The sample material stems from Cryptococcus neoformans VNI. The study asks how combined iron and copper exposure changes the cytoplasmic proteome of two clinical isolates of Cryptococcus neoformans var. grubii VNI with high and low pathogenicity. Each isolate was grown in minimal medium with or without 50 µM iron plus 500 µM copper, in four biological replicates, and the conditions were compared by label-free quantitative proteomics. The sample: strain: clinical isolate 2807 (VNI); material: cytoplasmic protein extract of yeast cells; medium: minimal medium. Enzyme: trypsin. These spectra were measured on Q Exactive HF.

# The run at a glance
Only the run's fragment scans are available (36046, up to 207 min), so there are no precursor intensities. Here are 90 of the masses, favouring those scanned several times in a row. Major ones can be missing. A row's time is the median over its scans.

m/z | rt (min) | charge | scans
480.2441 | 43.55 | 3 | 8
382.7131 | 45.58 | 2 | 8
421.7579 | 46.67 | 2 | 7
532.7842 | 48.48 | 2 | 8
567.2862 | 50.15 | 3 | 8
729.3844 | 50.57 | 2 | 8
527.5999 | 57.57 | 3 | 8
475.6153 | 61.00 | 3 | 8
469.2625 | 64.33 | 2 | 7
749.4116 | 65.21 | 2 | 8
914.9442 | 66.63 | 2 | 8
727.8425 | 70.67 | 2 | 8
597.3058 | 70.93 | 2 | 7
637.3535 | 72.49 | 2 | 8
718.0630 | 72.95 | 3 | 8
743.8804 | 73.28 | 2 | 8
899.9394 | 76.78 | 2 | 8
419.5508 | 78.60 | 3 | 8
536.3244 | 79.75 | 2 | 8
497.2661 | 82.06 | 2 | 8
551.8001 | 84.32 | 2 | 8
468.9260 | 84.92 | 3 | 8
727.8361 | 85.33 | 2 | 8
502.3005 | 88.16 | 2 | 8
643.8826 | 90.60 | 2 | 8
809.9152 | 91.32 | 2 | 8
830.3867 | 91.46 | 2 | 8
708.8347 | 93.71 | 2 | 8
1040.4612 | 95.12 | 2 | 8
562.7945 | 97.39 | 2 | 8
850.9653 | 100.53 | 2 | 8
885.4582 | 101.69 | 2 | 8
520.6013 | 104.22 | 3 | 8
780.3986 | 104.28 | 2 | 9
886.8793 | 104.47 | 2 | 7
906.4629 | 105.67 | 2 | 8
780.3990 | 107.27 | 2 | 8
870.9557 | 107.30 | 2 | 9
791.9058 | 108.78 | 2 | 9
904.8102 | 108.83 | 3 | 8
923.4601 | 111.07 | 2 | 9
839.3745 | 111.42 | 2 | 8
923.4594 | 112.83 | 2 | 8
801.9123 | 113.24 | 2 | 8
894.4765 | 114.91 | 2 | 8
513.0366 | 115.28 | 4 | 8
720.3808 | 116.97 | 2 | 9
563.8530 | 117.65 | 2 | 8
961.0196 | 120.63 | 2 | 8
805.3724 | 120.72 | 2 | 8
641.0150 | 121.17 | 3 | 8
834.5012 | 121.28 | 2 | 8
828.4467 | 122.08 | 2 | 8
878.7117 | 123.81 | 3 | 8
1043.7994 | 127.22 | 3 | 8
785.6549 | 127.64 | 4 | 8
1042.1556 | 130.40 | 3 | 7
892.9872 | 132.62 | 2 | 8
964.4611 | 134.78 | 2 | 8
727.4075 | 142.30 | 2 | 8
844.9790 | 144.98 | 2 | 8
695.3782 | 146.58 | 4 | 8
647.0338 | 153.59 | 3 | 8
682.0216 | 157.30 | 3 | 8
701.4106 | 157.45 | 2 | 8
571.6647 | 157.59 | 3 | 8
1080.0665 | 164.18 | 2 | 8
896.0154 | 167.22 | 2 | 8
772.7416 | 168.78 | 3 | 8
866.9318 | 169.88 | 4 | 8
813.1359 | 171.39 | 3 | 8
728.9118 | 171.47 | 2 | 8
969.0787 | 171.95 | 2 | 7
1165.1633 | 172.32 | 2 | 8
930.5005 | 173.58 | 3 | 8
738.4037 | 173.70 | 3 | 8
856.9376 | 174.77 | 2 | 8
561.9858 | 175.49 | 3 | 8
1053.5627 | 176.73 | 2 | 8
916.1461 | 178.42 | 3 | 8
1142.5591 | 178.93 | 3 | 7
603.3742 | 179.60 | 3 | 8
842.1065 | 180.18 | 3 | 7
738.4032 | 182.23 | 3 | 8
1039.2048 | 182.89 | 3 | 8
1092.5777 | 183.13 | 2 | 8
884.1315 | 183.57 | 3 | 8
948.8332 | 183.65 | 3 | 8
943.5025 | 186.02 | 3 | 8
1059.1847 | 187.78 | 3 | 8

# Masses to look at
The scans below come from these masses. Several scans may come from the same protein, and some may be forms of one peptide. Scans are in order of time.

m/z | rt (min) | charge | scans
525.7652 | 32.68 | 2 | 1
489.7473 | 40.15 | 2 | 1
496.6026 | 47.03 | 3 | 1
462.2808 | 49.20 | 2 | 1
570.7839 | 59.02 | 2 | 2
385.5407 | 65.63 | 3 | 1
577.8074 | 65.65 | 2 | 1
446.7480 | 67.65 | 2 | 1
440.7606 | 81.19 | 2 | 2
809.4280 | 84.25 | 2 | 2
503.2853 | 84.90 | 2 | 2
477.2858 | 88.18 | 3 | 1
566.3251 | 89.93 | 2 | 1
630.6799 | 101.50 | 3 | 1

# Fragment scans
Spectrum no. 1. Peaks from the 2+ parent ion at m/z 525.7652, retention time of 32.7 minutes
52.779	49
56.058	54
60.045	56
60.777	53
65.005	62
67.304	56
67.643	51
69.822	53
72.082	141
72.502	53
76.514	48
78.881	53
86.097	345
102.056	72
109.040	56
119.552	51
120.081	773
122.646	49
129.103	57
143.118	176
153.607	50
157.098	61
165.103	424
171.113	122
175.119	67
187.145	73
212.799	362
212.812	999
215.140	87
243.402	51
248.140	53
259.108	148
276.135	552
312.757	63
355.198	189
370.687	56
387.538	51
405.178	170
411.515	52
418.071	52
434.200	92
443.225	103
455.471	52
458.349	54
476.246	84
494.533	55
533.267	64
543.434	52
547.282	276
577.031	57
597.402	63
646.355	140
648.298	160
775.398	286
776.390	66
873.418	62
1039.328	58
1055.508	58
Proposed peptide: FQEVAEATR
Confidence: 99%
Peak labels: 72.082 is V immonium; 102.056 is E immonium; 120.081 is F immonium; 175.119 is y1; 248.140 is a2; 259.108 is b2-NH3; 276.135 is b2; 405.178 is b3; 443.225 is y8-H2O++; 476.246 is y4; 547.282 is y5; 646.355 is y6; 775.398 is y7

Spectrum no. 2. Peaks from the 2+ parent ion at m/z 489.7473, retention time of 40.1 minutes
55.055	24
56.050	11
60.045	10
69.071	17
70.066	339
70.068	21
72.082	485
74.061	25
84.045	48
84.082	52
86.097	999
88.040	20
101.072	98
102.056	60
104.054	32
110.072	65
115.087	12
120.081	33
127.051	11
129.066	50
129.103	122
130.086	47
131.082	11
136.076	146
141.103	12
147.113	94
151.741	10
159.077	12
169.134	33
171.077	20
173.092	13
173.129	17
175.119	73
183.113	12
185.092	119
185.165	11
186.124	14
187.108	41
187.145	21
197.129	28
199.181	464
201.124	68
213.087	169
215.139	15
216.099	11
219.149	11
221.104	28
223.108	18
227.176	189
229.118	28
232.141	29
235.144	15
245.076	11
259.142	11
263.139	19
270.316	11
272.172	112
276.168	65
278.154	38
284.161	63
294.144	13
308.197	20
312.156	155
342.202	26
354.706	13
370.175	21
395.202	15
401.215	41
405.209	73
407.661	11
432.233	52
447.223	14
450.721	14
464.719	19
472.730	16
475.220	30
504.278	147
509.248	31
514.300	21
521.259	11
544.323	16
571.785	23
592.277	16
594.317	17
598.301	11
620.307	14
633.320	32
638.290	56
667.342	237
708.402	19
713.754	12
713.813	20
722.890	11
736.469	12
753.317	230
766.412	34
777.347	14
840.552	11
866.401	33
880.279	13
Proposed peptide: DPVYVETR
Confidence: 99%
Peak labels: 70.066 is P immonium; 72.082 is V immonium; 74.061 is T immonium; 84.045 is E-H2O immonium; 88.040 is a1; 102.056 is E immonium; 136.076 is Y immonium; 175.119 is y1; 185.092 is a2; 213.087 is b2; 259.142 is y2-NH3; 276.168 is y2; 284.161 is a3; 294.144 is b3-H2O; 312.156 is b3; 405.209 is y3; 432.233 is y7++; 447.223 is a4; 475.220 is b4; 504.278 is y4; 667.342 is y5; 766.412 is y6
Probably mixed in: ILDENYGR [z=2] - 227.176 is b2; 232.141 is y2; 342.202 is b3; 395.202 is y3; 509.248 is y4; 638.290 is y5; 753.317 is y6; 866.401 is y7

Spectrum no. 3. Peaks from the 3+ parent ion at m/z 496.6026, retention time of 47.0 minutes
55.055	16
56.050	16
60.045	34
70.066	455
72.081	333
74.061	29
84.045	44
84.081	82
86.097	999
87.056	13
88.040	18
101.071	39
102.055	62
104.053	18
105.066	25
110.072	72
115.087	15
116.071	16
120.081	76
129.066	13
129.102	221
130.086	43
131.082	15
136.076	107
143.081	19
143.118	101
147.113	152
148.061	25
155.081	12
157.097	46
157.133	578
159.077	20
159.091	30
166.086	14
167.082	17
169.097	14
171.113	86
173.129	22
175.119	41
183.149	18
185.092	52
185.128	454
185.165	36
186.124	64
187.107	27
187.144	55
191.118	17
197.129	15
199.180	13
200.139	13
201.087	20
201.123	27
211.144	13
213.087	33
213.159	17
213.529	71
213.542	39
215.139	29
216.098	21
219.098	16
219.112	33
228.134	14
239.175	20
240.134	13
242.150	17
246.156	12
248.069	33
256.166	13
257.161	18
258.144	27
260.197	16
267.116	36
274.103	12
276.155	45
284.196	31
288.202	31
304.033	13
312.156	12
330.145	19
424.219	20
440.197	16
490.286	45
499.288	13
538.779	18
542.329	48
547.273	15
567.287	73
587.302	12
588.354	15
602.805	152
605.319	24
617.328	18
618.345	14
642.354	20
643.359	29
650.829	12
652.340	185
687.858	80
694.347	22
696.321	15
Proposed peptide: LAVAGKEDVDTLEK
Confidence: 99%
Peak labels: 72.081 is V immonium; 74.061 is y1++; 84.045 is E-H2O immonium; 84.081 is K-NH3 immonium; 86.097 is L/I immonium; 88.040 is D immonium; 101.071 is int. AG-CO; 102.055 is E immonium; 129.066 is int. AG; 129.102 is y1-H2O; 130.086 is y1-NH3; 143.118 is int. AV-CO; 147.113 is y1; 157.133 is a2; 171.113 is int. AV; 185.128 is b2; 186.124 is int. GK; 187.144 is int. TL-CO; 197.129 is int. TL-H2O; 215.139 is int. TL; 228.134 is int. VAG; 242.150 is int. AVA; 257.161 is int. AGK; 258.144 is y2-H2O; 276.155 is y2; 284.196 is b3; 490.286 is y4; 538.779 is y9++; 567.287 is y10++; 587.302 is y5-H2O; 602.805 is y11++; 605.319 is y5; 652.340 is y12++; 687.858 is y13++

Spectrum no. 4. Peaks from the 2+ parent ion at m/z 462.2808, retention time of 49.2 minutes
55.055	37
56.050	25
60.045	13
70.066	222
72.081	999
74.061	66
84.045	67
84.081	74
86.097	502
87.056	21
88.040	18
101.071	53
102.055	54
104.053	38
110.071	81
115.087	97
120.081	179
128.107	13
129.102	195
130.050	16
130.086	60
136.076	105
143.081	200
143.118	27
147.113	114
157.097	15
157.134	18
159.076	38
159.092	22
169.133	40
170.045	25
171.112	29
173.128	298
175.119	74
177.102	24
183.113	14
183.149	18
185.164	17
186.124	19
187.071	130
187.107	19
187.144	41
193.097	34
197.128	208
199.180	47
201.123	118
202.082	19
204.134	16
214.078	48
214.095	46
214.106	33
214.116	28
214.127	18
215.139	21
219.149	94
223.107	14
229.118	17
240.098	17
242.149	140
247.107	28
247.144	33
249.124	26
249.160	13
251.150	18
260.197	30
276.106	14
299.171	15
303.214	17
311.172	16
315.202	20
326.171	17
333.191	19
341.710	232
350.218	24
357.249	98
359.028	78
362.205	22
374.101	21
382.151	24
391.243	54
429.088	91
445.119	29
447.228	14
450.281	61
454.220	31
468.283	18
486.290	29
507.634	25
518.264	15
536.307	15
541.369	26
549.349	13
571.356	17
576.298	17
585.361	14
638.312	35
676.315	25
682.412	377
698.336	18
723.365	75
Proposed peptide: AAVPVEPLK
Confidence: 99%
Peak labels: 70.066 is P immonium; 72.081 is V immonium; 84.045 is E-H2O immonium; 84.081 is K-NH3 immonium; 86.097 is L/I immonium; 102.055 is E immonium; 115.087 is a2; 129.102 is y1-H2O; 130.086 is y1-NH3; 143.081 is b2; 143.118 is int. AV-CO; 147.113 is y1; 169.133 is int. VP-CO; 171.112 is int. AV; 197.128 is int. VP; 201.123 is int. VE-CO; 229.118 is int. VE; 242.149 is b3; 260.197 is y2; 326.171 is int. PVE; 341.710 is y6++; 357.249 is y3; 391.243 is y7++; 468.283 is y4-H2O; 486.290 is y4; 536.307 is int. PVEPL; 585.361 is y5; 682.412 is y6

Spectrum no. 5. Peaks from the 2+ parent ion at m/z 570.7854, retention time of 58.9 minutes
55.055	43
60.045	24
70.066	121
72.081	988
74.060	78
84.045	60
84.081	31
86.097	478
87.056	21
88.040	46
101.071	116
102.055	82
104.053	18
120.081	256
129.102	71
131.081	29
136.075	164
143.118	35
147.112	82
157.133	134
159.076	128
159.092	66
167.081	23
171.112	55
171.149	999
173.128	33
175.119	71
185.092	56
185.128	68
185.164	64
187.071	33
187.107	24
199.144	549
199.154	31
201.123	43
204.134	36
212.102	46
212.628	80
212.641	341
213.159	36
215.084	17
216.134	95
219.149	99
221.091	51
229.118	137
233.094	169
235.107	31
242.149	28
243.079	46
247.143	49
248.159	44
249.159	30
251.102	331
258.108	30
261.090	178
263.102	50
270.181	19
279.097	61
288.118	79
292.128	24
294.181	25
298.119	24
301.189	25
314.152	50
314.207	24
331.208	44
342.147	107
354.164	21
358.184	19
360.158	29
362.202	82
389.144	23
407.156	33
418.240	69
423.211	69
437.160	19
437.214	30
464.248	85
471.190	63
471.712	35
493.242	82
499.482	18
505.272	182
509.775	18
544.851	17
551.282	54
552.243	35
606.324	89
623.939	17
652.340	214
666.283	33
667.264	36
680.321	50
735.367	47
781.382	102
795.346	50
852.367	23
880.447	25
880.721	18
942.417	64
Proposed peptide: VVFDESPYGK
Confidence: 90%
Peak labels: 60.045 is S immonium; 70.066 is P immonium; 72.081 is V immonium; 84.045 is E-H2O immonium; 84.081 is K-NH3 immonium; 88.040 is D immonium; 102.055 is E immonium; 120.081 is F immonium; 129.102 is y1-H2O; 136.075 is Y immonium; 147.112 is y1; 171.149 is a2; 187.107 is y2-NH3; 199.144 is b2; 204.134 is y2; 464.248 is y4; 471.712 is y8++; 551.282 is y5; 680.321 is y6; 795.346 is y7; 942.417 is y8

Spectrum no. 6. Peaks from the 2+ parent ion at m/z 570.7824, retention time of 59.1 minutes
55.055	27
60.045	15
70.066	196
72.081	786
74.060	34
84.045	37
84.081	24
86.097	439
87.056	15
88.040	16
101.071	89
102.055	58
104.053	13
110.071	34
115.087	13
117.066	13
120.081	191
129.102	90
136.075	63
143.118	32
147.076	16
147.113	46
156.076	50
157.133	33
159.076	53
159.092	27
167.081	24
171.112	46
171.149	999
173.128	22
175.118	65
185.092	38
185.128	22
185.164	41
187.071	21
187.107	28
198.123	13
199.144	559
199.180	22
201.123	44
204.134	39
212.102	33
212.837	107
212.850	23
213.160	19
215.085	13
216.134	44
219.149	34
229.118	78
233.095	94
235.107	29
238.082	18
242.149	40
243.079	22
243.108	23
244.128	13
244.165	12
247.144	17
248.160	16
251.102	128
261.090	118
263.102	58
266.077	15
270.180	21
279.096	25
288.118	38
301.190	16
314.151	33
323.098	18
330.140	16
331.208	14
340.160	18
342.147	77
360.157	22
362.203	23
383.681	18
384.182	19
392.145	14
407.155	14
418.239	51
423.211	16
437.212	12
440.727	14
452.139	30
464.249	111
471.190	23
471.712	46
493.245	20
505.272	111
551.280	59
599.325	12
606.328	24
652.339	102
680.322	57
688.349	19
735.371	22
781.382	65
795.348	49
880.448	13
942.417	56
Same precursor as scan 5 and at about the same time. Recurring here: that scan's y1, y2, y4, y5, y6, y7, y8 and y8++.
Proposed peptide: VVFDESPYGK
Confidence: 99%
Peak labels: 60.045 is S immonium; 70.066 is P immonium; 72.081 is V immonium; 84.045 is E-H2O immonium; 84.081 is K-NH3 immonium; 88.040 is D immonium; 102.055 is E immonium; 120.081 is F immonium; 129.102 is y1-H2O; 136.075 is Y immonium; 147.113 is y1; 167.081 is int. SP-H2O; 171.149 is a2; 185.092 is int. SP; 187.107 is y2-NH3; 199.144 is b2; 204.134 is y2; 219.149 is int. VF-CO; 235.107 is int. FD-CO; 247.144 is int. VF; 263.102 is int. FD; 392.145 is int. FDE; 464.249 is y4; 471.712 is y8++; 551.280 is y5; 680.322 is y6; 795.348 is y7; 942.417 is y8

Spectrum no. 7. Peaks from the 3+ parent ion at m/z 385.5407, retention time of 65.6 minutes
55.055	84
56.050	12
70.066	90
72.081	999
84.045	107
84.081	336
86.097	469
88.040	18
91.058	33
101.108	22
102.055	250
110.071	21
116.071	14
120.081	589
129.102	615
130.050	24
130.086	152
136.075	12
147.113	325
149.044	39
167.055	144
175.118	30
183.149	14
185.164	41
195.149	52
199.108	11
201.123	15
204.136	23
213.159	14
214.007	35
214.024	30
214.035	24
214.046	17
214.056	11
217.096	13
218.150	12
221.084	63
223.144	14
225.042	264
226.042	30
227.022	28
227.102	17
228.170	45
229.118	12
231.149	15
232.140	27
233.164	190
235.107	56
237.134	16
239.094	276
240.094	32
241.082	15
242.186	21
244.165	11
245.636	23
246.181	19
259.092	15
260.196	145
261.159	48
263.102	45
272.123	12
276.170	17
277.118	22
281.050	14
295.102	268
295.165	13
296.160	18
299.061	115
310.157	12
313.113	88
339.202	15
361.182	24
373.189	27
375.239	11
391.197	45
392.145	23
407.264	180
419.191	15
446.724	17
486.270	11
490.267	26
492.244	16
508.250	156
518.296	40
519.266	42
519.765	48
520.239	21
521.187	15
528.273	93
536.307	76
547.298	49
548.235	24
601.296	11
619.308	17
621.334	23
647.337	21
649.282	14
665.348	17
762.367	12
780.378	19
Proposed peptide: VKFDEEFLK
Confidence: 99%
Peak labels: 72.081 is V immonium; 84.045 is E-H2O immonium; 84.081 is K-NH3 immonium; 86.097 is L/I immonium; 88.040 is D immonium; 101.108 is K immonium; 102.055 is E immonium; 120.081 is F immonium; 129.102 is y1-H2O; 130.086 is y1-NH3; 147.113 is y1; 204.136 is y3++; 228.170 is b2; 233.164 is int. FL-CO; 235.107 is int. FD-CO; 241.082 is int. EE-H2O; 242.186 is y2-H2O; 245.636 is b4++; 259.092 is int. EE; 260.196 is y2; 261.159 is int. FL; 263.102 is int. FD; 276.170 is int. KF; 277.118 is int. EF; 310.157 is b5++; 375.239 is b3; 391.197 is int. KFD; 392.145 is int. FDE; 407.264 is y3; 490.267 is b4; 518.296 is y4-H2O; 519.266 is y8-H2O++; 519.765 is y8-NH3++; 520.239 is int. KFDE; 521.187 is int. FDEE; 528.273 is y8++; 536.307 is y4; 601.296 is b5-H2O; 619.308 is b5; 647.337 is y5-H2O; 665.348 is y5; 762.367 is y6-H2O; 780.378 is y6

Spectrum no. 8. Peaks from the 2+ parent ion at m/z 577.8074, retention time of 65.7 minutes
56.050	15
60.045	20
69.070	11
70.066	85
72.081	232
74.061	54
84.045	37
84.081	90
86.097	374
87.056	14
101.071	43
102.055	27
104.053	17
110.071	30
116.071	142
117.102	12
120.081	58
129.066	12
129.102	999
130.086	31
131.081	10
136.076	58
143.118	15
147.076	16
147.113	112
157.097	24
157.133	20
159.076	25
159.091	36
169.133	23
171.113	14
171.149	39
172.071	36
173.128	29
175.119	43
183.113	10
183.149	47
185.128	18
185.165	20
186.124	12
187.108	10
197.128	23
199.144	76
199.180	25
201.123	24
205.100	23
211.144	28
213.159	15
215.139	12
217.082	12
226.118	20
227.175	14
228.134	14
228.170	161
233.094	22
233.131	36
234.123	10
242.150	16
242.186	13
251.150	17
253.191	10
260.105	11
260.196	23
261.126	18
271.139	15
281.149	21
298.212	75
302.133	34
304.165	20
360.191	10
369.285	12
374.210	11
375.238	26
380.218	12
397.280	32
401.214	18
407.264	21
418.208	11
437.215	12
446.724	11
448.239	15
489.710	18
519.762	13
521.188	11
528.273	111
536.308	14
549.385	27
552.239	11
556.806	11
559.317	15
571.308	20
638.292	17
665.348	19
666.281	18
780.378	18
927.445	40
The same neutral mass as scan 7, in a different charge state and at about the same time. The peaks in common include that scan's b3, y1, y2, y3, y4, y5, y6 and y8++.
Proposed peptide: VKFDEEFLK
Confidence: 99%
Peak labels: 72.081 is V immonium; 84.045 is E-H2O immonium; 84.081 is K-NH3 immonium; 86.097 is L/I immonium; 102.055 is E immonium; 120.081 is F immonium; 129.102 is y1-H2O; 130.086 is y1-NH3; 147.113 is y1; 211.144 is b2-NH3; 228.170 is b2; 242.186 is y2-H2O; 260.196 is y2; 375.238 is b3; 407.264 is y3; 519.762 is y8-NH3++; 521.188 is int. FDEE; 528.273 is y8++; 536.308 is y4; 665.348 is y5; 780.378 is y6; 927.445 is y7

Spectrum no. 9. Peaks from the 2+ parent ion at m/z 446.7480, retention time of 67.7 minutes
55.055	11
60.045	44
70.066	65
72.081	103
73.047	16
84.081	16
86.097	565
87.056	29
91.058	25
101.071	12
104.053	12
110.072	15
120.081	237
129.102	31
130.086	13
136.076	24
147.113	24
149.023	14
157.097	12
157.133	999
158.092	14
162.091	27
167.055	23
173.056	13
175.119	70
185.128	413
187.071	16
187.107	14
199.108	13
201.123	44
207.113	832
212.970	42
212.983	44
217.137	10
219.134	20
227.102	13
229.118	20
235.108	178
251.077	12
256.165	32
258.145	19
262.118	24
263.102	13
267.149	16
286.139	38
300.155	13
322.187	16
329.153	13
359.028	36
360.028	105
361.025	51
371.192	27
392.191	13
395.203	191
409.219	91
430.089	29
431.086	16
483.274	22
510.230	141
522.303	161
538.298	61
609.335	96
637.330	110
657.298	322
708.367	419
Proposed peptide: AIADISFR
Confidence: 99%
Peak labels: 60.045 is S immonium; 86.097 is L/I immonium; 120.081 is F immonium; 157.133 is a2; 158.092 is y1-NH3; 175.119 is y1; 185.128 is b2; 187.071 is int. AD; 201.123 is int. IS; 207.113 is int. SF-CO; 229.118 is int. DI; 235.108 is int. SF; 256.165 is b3; 300.155 is int. IAD; 322.187 is y2; 371.192 is b4; 392.191 is y3-NH3; 409.219 is y3; 522.303 is y4; 637.330 is y5; 708.367 is y6

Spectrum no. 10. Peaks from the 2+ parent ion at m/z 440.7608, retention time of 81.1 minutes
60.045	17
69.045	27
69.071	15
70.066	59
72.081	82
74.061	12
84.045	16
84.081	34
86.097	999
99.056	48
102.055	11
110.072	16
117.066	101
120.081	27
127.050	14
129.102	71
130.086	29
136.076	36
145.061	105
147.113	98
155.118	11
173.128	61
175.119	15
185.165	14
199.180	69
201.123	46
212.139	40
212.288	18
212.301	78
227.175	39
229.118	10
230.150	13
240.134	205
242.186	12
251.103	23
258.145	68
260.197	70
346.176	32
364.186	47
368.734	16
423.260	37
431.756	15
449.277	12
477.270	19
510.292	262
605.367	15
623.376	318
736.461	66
Proposed peptide: GSILSYLK
Confidence: 99%
Peak labels: 60.045 is S immonium; 84.081 is K-NH3 immonium; 86.097 is L/I immonium; 117.066 is a2; 127.050 is b2-H2O; 129.102 is y1-H2O; 130.086 is y1-NH3; 136.076 is Y immonium; 145.061 is b2; 147.113 is y1; 173.128 is int. SI-CO; 199.180 is int. IL-CO; 201.123 is int. SI; 227.175 is int. IL; 230.150 is a3; 240.134 is b3-H2O; 242.186 is y2-H2O; 251.103 is int. SY; 258.145 is b3; 260.197 is y2; 346.176 is int. LSY-H2O; 364.186 is int. LSY; 368.734 is y6++; 423.260 is y3; 431.756 is precursor-H2O++; 477.270 is int. ILSY; 510.292 is y4; 605.367 is y5-H2O; 623.376 is y5; 736.461 is y6

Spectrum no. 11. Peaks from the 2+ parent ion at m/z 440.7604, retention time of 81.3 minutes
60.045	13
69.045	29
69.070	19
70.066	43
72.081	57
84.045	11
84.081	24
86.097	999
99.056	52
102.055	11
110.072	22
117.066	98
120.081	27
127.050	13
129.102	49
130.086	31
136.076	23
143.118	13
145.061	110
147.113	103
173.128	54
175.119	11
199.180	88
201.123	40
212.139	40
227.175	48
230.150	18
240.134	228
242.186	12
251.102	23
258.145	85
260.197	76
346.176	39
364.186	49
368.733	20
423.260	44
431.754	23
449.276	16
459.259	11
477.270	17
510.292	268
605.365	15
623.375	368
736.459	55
The same precursor as scan 10 and at about the same time. The peaks in common include that scan's b3, y1, y2, y3, y4, y5, y6 and y6++.
Proposed peptide: GSILSYLK
Confidence: 99%
Peak labels: 60.045 is S immonium; 84.081 is K-NH3 immonium; 86.097 is L/I immonium; 117.066 is a2; 127.050 is b2-H2O; 129.102 is y1-H2O; 130.086 is y1-NH3; 136.076 is Y immonium; 145.061 is b2; 147.113 is y1; 173.128 is int. SI-CO; 199.180 is int. IL-CO; 201.123 is int. SI; 227.175 is int. IL; 230.150 is a3; 240.134 is b3-H2O; 242.186 is y2-H2O; 251.102 is int. SY; 258.145 is b3; 260.197 is y2; 346.176 is int. LSY-H2O; 364.186 is int. LSY; 368.733 is y6++; 423.260 is y3; 431.754 is precursor-H2O++; 477.270 is int. ILSY; 510.292 is y4; 605.365 is y5-H2O; 623.375 is y5; 736.459 is y6

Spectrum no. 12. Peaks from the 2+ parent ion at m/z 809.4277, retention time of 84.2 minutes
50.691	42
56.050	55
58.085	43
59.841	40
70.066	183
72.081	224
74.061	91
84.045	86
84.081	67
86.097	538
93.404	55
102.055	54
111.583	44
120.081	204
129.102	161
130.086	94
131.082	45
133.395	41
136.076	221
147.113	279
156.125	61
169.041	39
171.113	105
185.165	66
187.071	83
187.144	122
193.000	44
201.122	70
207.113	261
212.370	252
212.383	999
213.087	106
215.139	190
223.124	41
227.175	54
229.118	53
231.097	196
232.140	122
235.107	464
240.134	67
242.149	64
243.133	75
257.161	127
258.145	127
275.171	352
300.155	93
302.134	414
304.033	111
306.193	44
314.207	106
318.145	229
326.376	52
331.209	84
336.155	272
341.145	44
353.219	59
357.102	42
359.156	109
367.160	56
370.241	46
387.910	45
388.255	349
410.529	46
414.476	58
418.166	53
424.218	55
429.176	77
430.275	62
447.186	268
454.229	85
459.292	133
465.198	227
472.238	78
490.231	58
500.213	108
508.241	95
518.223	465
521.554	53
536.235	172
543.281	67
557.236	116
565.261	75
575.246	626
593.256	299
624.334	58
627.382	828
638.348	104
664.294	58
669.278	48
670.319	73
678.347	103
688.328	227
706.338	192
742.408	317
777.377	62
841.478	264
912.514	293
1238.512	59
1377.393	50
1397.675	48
Proposed peptide: SFTEAGIAVDPAAIQK
Confidence: 99%
Peak labels: 70.066 is P immonium; 72.081 is V immonium; 74.061 is T immonium; 84.045 is E-H2O immonium; 84.081 is K-NH3 immonium; 86.097 is L/I immonium; 102.055 is E immonium; 120.081 is F immonium; 129.102 is y1-H2O; 130.086 is y1-NH3; 147.113 is y1; 171.113 is int. GI; 207.113 is a2; 213.087 is int. DP; 231.097 is int. TE; 235.107 is b2; 240.134 is int. PAA; 242.149 is int. IQ; 257.161 is y2-H2O; 258.145 is y2-NH3; 275.171 is y2; 302.134 is int. TEA; 318.145 is b3-H2O; 336.155 is b3; 353.219 is int. PAAI; 359.156 is int. TEAG; 388.255 is y3; 447.186 is b4-H2O; 459.292 is y4; 465.198 is b4; 508.241 is a5; 518.223 is b5-H2O; 536.235 is b5; 565.261 is a6; 575.246 is b6-H2O; 593.256 is b6; 627.382 is y6; 678.347 is a7; 688.328 is b7-H2O; 706.338 is b7; 742.408 is y7; 777.377 is b8; 841.478 is y8; 912.514 is y9

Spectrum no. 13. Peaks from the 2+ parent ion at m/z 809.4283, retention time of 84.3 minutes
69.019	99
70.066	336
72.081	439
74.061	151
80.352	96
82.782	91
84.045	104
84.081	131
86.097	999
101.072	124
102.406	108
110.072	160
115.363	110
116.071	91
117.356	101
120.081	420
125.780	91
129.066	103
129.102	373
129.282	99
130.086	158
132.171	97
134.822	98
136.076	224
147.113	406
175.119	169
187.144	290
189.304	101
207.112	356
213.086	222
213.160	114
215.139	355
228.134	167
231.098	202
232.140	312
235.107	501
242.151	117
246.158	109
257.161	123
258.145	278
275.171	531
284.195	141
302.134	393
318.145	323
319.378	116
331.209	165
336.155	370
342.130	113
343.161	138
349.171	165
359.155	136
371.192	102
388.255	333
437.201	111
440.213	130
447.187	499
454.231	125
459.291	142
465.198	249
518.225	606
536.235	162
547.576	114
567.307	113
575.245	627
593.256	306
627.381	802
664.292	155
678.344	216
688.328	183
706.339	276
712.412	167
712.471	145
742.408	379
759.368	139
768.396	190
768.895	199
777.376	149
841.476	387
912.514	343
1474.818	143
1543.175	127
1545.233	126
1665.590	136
The same precursor as scan 12 and at about the same time. Shared peaks include scan 12's y1, y2, y3, y4, y6, y7, y8 and y9.
Proposed peptide: SFTEAGIAVDPAAIQK
Confidence: 99%
Peak labels: 70.066 is P immonium; 72.081 is V immonium; 74.061 is T immonium; 84.045 is E-H2O immonium; 84.081 is K-NH3 immonium; 86.097 is L/I immonium; 101.072 is Q immonium; 120.081 is F immonium; 129.066 is int. AG; 129.102 is y1-H2O; 130.086 is y1-NH3; 147.113 is y1; 207.112 is a2; 213.086 is int. DP; 231.098 is int. TE; 235.107 is b2; 242.151 is int. IQ; 257.161 is y2-H2O; 258.145 is y2-NH3; 275.171 is y2; 284.195 is int. IAV; 302.134 is int. TEA; 318.145 is b3-H2O; 336.155 is b3; 359.155 is int. TEAG; 371.192 is int. EAGI; 388.255 is y3; 437.201 is a4; 447.187 is b4-H2O; 459.291 is y4; 465.198 is b4; 518.225 is b5-H2O; 536.235 is b5; 575.245 is b6-H2O; 593.256 is b6; 627.381 is y6; 678.344 is a7; 688.328 is b7-H2O; 706.339 is b7; 742.408 is y7; 759.368 is b8-H2O; 777.376 is b8; 841.476 is y8; 912.514 is y9

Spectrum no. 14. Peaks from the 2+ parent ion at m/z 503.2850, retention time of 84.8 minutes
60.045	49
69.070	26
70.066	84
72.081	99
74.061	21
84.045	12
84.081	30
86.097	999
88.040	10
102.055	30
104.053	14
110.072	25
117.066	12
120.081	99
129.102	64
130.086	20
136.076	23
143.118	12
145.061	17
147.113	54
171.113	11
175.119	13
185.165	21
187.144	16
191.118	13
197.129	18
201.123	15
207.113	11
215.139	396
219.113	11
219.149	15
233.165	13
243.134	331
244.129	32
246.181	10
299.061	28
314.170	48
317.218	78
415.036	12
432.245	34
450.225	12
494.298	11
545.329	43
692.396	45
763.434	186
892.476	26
Proposed peptide: IEAFLDGLK
Confidence: 99%
Peak labels: 84.045 is E-H2O immonium; 84.081 is K-NH3 immonium; 86.097 is L/I immonium; 88.040 is D immonium; 102.055 is E immonium; 120.081 is F immonium; 129.102 is y1-H2O; 130.086 is y1-NH3; 143.118 is int. GL-CO; 147.113 is y1; 171.113 is int. GL; 191.118 is int. AF-CO; 215.139 is a2; 219.113 is int. AF; 243.134 is b2; 314.170 is b3; 317.218 is y3; 432.245 is y4; 545.329 is y5; 692.396 is y6; 763.434 is y7; 892.476 is y8

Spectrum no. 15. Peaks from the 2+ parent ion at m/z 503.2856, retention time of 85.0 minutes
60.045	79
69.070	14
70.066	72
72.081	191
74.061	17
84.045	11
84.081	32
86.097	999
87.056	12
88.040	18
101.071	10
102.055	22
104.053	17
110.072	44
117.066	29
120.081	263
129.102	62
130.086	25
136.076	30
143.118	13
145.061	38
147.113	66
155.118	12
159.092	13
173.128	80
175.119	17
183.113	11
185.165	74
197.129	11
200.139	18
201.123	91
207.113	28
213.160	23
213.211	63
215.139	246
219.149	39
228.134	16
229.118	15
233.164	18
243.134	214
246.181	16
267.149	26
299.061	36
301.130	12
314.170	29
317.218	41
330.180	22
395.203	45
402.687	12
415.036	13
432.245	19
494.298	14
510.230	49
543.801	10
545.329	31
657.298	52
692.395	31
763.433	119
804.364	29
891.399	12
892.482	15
The same precursor as scan 14 and at about the same time. Shared peaks include scan 14's b3, y1, y3, y4, y5, y6, y7 and y8.
Proposed peptide: IEAFLDGLK
Confidence: 99%
Peak labels: 84.045 is E-H2O immonium; 84.081 is K-NH3 immonium; 86.097 is L/I immonium; 88.040 is D immonium; 102.055 is E immonium; 120.081 is F immonium; 129.102 is y1-H2O; 130.086 is y1-NH3; 147.113 is y1; 201.123 is int. LD-CO; 215.139 is a2; 229.118 is int. LD; 243.134 is b2; 314.170 is b3; 317.218 is y3; 432.245 is y4; 545.329 is y5; 692.395 is y6; 763.433 is y7; 892.482 is y8

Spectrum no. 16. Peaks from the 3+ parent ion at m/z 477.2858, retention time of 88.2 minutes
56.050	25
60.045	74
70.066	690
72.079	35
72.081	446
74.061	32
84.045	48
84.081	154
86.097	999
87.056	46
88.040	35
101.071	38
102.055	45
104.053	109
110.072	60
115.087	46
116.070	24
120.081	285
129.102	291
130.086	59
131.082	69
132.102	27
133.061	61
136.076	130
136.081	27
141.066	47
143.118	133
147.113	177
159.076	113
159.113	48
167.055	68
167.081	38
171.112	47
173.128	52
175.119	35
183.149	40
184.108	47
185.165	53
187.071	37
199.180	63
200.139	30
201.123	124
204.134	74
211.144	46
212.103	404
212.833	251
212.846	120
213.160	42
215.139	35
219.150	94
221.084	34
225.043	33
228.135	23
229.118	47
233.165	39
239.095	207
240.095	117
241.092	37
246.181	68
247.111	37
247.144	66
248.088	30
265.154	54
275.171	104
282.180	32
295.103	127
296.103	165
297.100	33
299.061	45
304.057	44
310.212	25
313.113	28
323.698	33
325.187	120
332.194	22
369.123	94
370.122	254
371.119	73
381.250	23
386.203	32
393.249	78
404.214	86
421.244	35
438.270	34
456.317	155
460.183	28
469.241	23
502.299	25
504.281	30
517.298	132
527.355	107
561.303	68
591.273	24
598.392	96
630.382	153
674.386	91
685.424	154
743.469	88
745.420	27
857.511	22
Proposed peptide: GIKFDLASAAPLVK
Confidence: 99%
Peak labels: 60.045 is S immonium; 70.066 is P immonium; 72.081 is V immonium; 74.061 is y1++; 84.081 is K-NH3 immonium; 86.097 is L/I immonium; 88.040 is D immonium; 120.081 is F immonium; 129.102 is y1-H2O; 130.086 is y1-NH3; 143.118 is a2; 147.113 is y1; 171.112 is b2; 246.181 is y2; 282.180 is b3-NH3; 310.212 is int. PLV; 381.250 is int. APLV; 456.317 is y4; 504.281 is int. IKFD; 527.355 is y5; 561.303 is b5; 598.392 is y6; 674.386 is b6; 685.424 is y7; 745.420 is b7

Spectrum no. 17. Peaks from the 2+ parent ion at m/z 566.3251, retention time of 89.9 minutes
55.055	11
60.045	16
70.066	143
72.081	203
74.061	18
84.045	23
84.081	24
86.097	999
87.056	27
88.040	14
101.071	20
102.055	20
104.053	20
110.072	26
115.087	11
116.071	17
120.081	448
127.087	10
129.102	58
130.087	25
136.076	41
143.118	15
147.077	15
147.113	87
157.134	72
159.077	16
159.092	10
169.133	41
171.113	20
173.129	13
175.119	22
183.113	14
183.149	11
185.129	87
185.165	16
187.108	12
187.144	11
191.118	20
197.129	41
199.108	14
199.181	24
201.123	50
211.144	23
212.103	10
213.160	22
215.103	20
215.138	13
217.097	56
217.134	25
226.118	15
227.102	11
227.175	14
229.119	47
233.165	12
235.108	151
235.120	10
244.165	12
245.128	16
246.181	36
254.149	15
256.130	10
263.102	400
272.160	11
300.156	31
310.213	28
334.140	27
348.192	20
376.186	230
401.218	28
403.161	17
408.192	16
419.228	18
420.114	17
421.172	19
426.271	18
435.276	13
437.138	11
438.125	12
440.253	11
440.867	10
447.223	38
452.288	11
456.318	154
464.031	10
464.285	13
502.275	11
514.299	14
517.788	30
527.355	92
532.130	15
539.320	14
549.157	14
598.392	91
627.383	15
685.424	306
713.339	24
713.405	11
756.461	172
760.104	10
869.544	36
Relative to scan 16, this peptide measures about 298.20 Da lighter. Recurring here: that scan's y1, y2, y4, y5, y6 and y7. Moved by the same mass: that scan's b5 to 263.102 (b2 here), b6 to 376.186 (b3 here), b7 to 447.223 (b4 here).
Proposed peptide: FDLASAAPLVK
Confidence: 99%
Peak labels: 60.045 is S immonium; 70.066 is P immonium; 72.081 is V immonium; 84.081 is K-NH3 immonium; 86.097 is L/I immonium; 88.040 is D immonium; 120.081 is F immonium; 129.102 is y1-H2O; 130.087 is y1-NH3; 147.113 is y1; 157.134 is int. LA-CO; 159.077 is int. AS; 183.149 is int. PL-CO; 185.129 is int. LA; 185.165 is int. LV-CO; 201.123 is int. DL-CO; 211.144 is int. PL; 213.160 is int. LV; 229.119 is int. DL; 235.108 is a2; 246.181 is y2; 254.149 is int. LAS-H2O; 263.102 is b2; 272.160 is int. LAS; 300.156 is int. DLA; 310.213 is int. PLV; 348.192 is a3; 376.186 is b3; 419.228 is a4; 426.271 is y9-H2O++; 435.276 is y9++; 447.223 is b4; 456.318 is y4; 527.355 is y5; 598.392 is y6; 685.424 is y7; 756.461 is y8; 869.544 is y9

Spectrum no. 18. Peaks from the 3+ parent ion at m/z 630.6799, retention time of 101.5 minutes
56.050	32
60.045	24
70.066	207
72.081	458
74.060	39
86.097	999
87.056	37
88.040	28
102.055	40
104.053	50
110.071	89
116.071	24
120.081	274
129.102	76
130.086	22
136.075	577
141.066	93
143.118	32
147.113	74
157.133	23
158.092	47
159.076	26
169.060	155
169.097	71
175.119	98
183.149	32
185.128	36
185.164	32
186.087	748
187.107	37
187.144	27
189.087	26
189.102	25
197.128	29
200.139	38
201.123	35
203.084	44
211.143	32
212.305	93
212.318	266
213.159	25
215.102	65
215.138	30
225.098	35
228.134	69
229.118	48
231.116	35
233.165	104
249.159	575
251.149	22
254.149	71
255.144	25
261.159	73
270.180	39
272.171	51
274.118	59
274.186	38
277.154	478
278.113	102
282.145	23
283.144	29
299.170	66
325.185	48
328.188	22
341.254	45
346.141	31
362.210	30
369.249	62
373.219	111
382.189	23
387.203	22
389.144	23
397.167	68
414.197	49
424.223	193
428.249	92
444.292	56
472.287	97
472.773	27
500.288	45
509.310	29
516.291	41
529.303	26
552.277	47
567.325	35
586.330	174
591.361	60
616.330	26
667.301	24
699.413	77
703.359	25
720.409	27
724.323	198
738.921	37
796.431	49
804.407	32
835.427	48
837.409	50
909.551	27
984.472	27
Proposed peptide: ANLDVMLHSPILNVTPR
Confidence: 99%
Peak labels: 60.045 is S immonium; 70.066 is P immonium; 72.081 is V immonium; 74.060 is T immonium; 86.097 is L/I immonium; 87.056 is N immonium; 88.040 is D immonium; 104.053 is M immonium; 110.071 is H immonium; 158.092 is a2; 169.060 is b2-NH3; 175.119 is y1; 183.149 is int. PI-CO; 186.087 is b2; 187.107 is int. DV-CO; 201.123 is int. VT; 211.143 is int. PI; 215.102 is int. DV; 225.098 is int. HS; 228.134 is y4-NH3++; 229.118 is int. LD; 231.116 is int. VM; 251.149 is int. LH; 255.144 is y2-NH3; 272.171 is y2; 282.145 is b3-NH3; 299.170 is b3; 328.188 is int. LDV; 346.141 is int. DVM; 373.219 is y3; 382.189 is int. MLH; 397.167 is b4-NH3; 414.197 is b4; 428.249 is int. LNVT; 472.287 is y4; 567.325 is y10++; 586.330 is y5; 699.413 is y6; 738.921 is y13++; 796.431 is y14++; 909.551 is y8

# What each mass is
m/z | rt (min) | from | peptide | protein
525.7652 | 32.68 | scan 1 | FQEVAEATR | Insulysin (J9VJB1)
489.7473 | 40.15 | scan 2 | DPVYVETR | Insulysin (J9VJB1)
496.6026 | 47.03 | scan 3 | LAVAGKEDVDTLEK | Insulysin (J9VJB1)
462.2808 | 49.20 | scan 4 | AAVPVEPLK | Insulysin (J9VJB1)
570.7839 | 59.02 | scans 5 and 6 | VVFDESPYGK | Insulysin (J9VJB1)
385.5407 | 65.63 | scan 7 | VKFDEEFLK | Insulysin (J9VJB1)
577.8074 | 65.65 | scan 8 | VKFDEEFLK | Insulysin (J9VJB1)
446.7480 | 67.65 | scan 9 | AIADISFR | Insulysin (J9VJB1)
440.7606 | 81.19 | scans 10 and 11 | GSILSYLK | Insulysin (J9VJB1)
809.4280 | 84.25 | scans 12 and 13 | SFTEAGIAVDPAAIQK | Insulysin (J9VJB1)
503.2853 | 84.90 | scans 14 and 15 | IEAFLDGLK | Insulysin (J9VJB1)
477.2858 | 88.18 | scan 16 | GIKFDLASAAPLVK | Insulysin (J9VJB1)
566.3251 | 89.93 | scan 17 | FDLASAAPLVK | Insulysin (J9VJB1)
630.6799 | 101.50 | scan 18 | ANLDVMLHSPILNVTPR | Insulysin (J9VJB1)

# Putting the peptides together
- Scans 1, 2, 3, 4, 5, 6, 7, 8, 9, 10, 11, 12, 13, 14, 15, 16, 17 and 18: 13 peptides of Insulysin (CNAG_07805, J9VJB1). These scans cover residues 312-325, 351-360, 409-416, 481-488, 573-581, 643-659, 730-738, 925-941, 1034-1063 and 1147-1155 of its 1161 residues.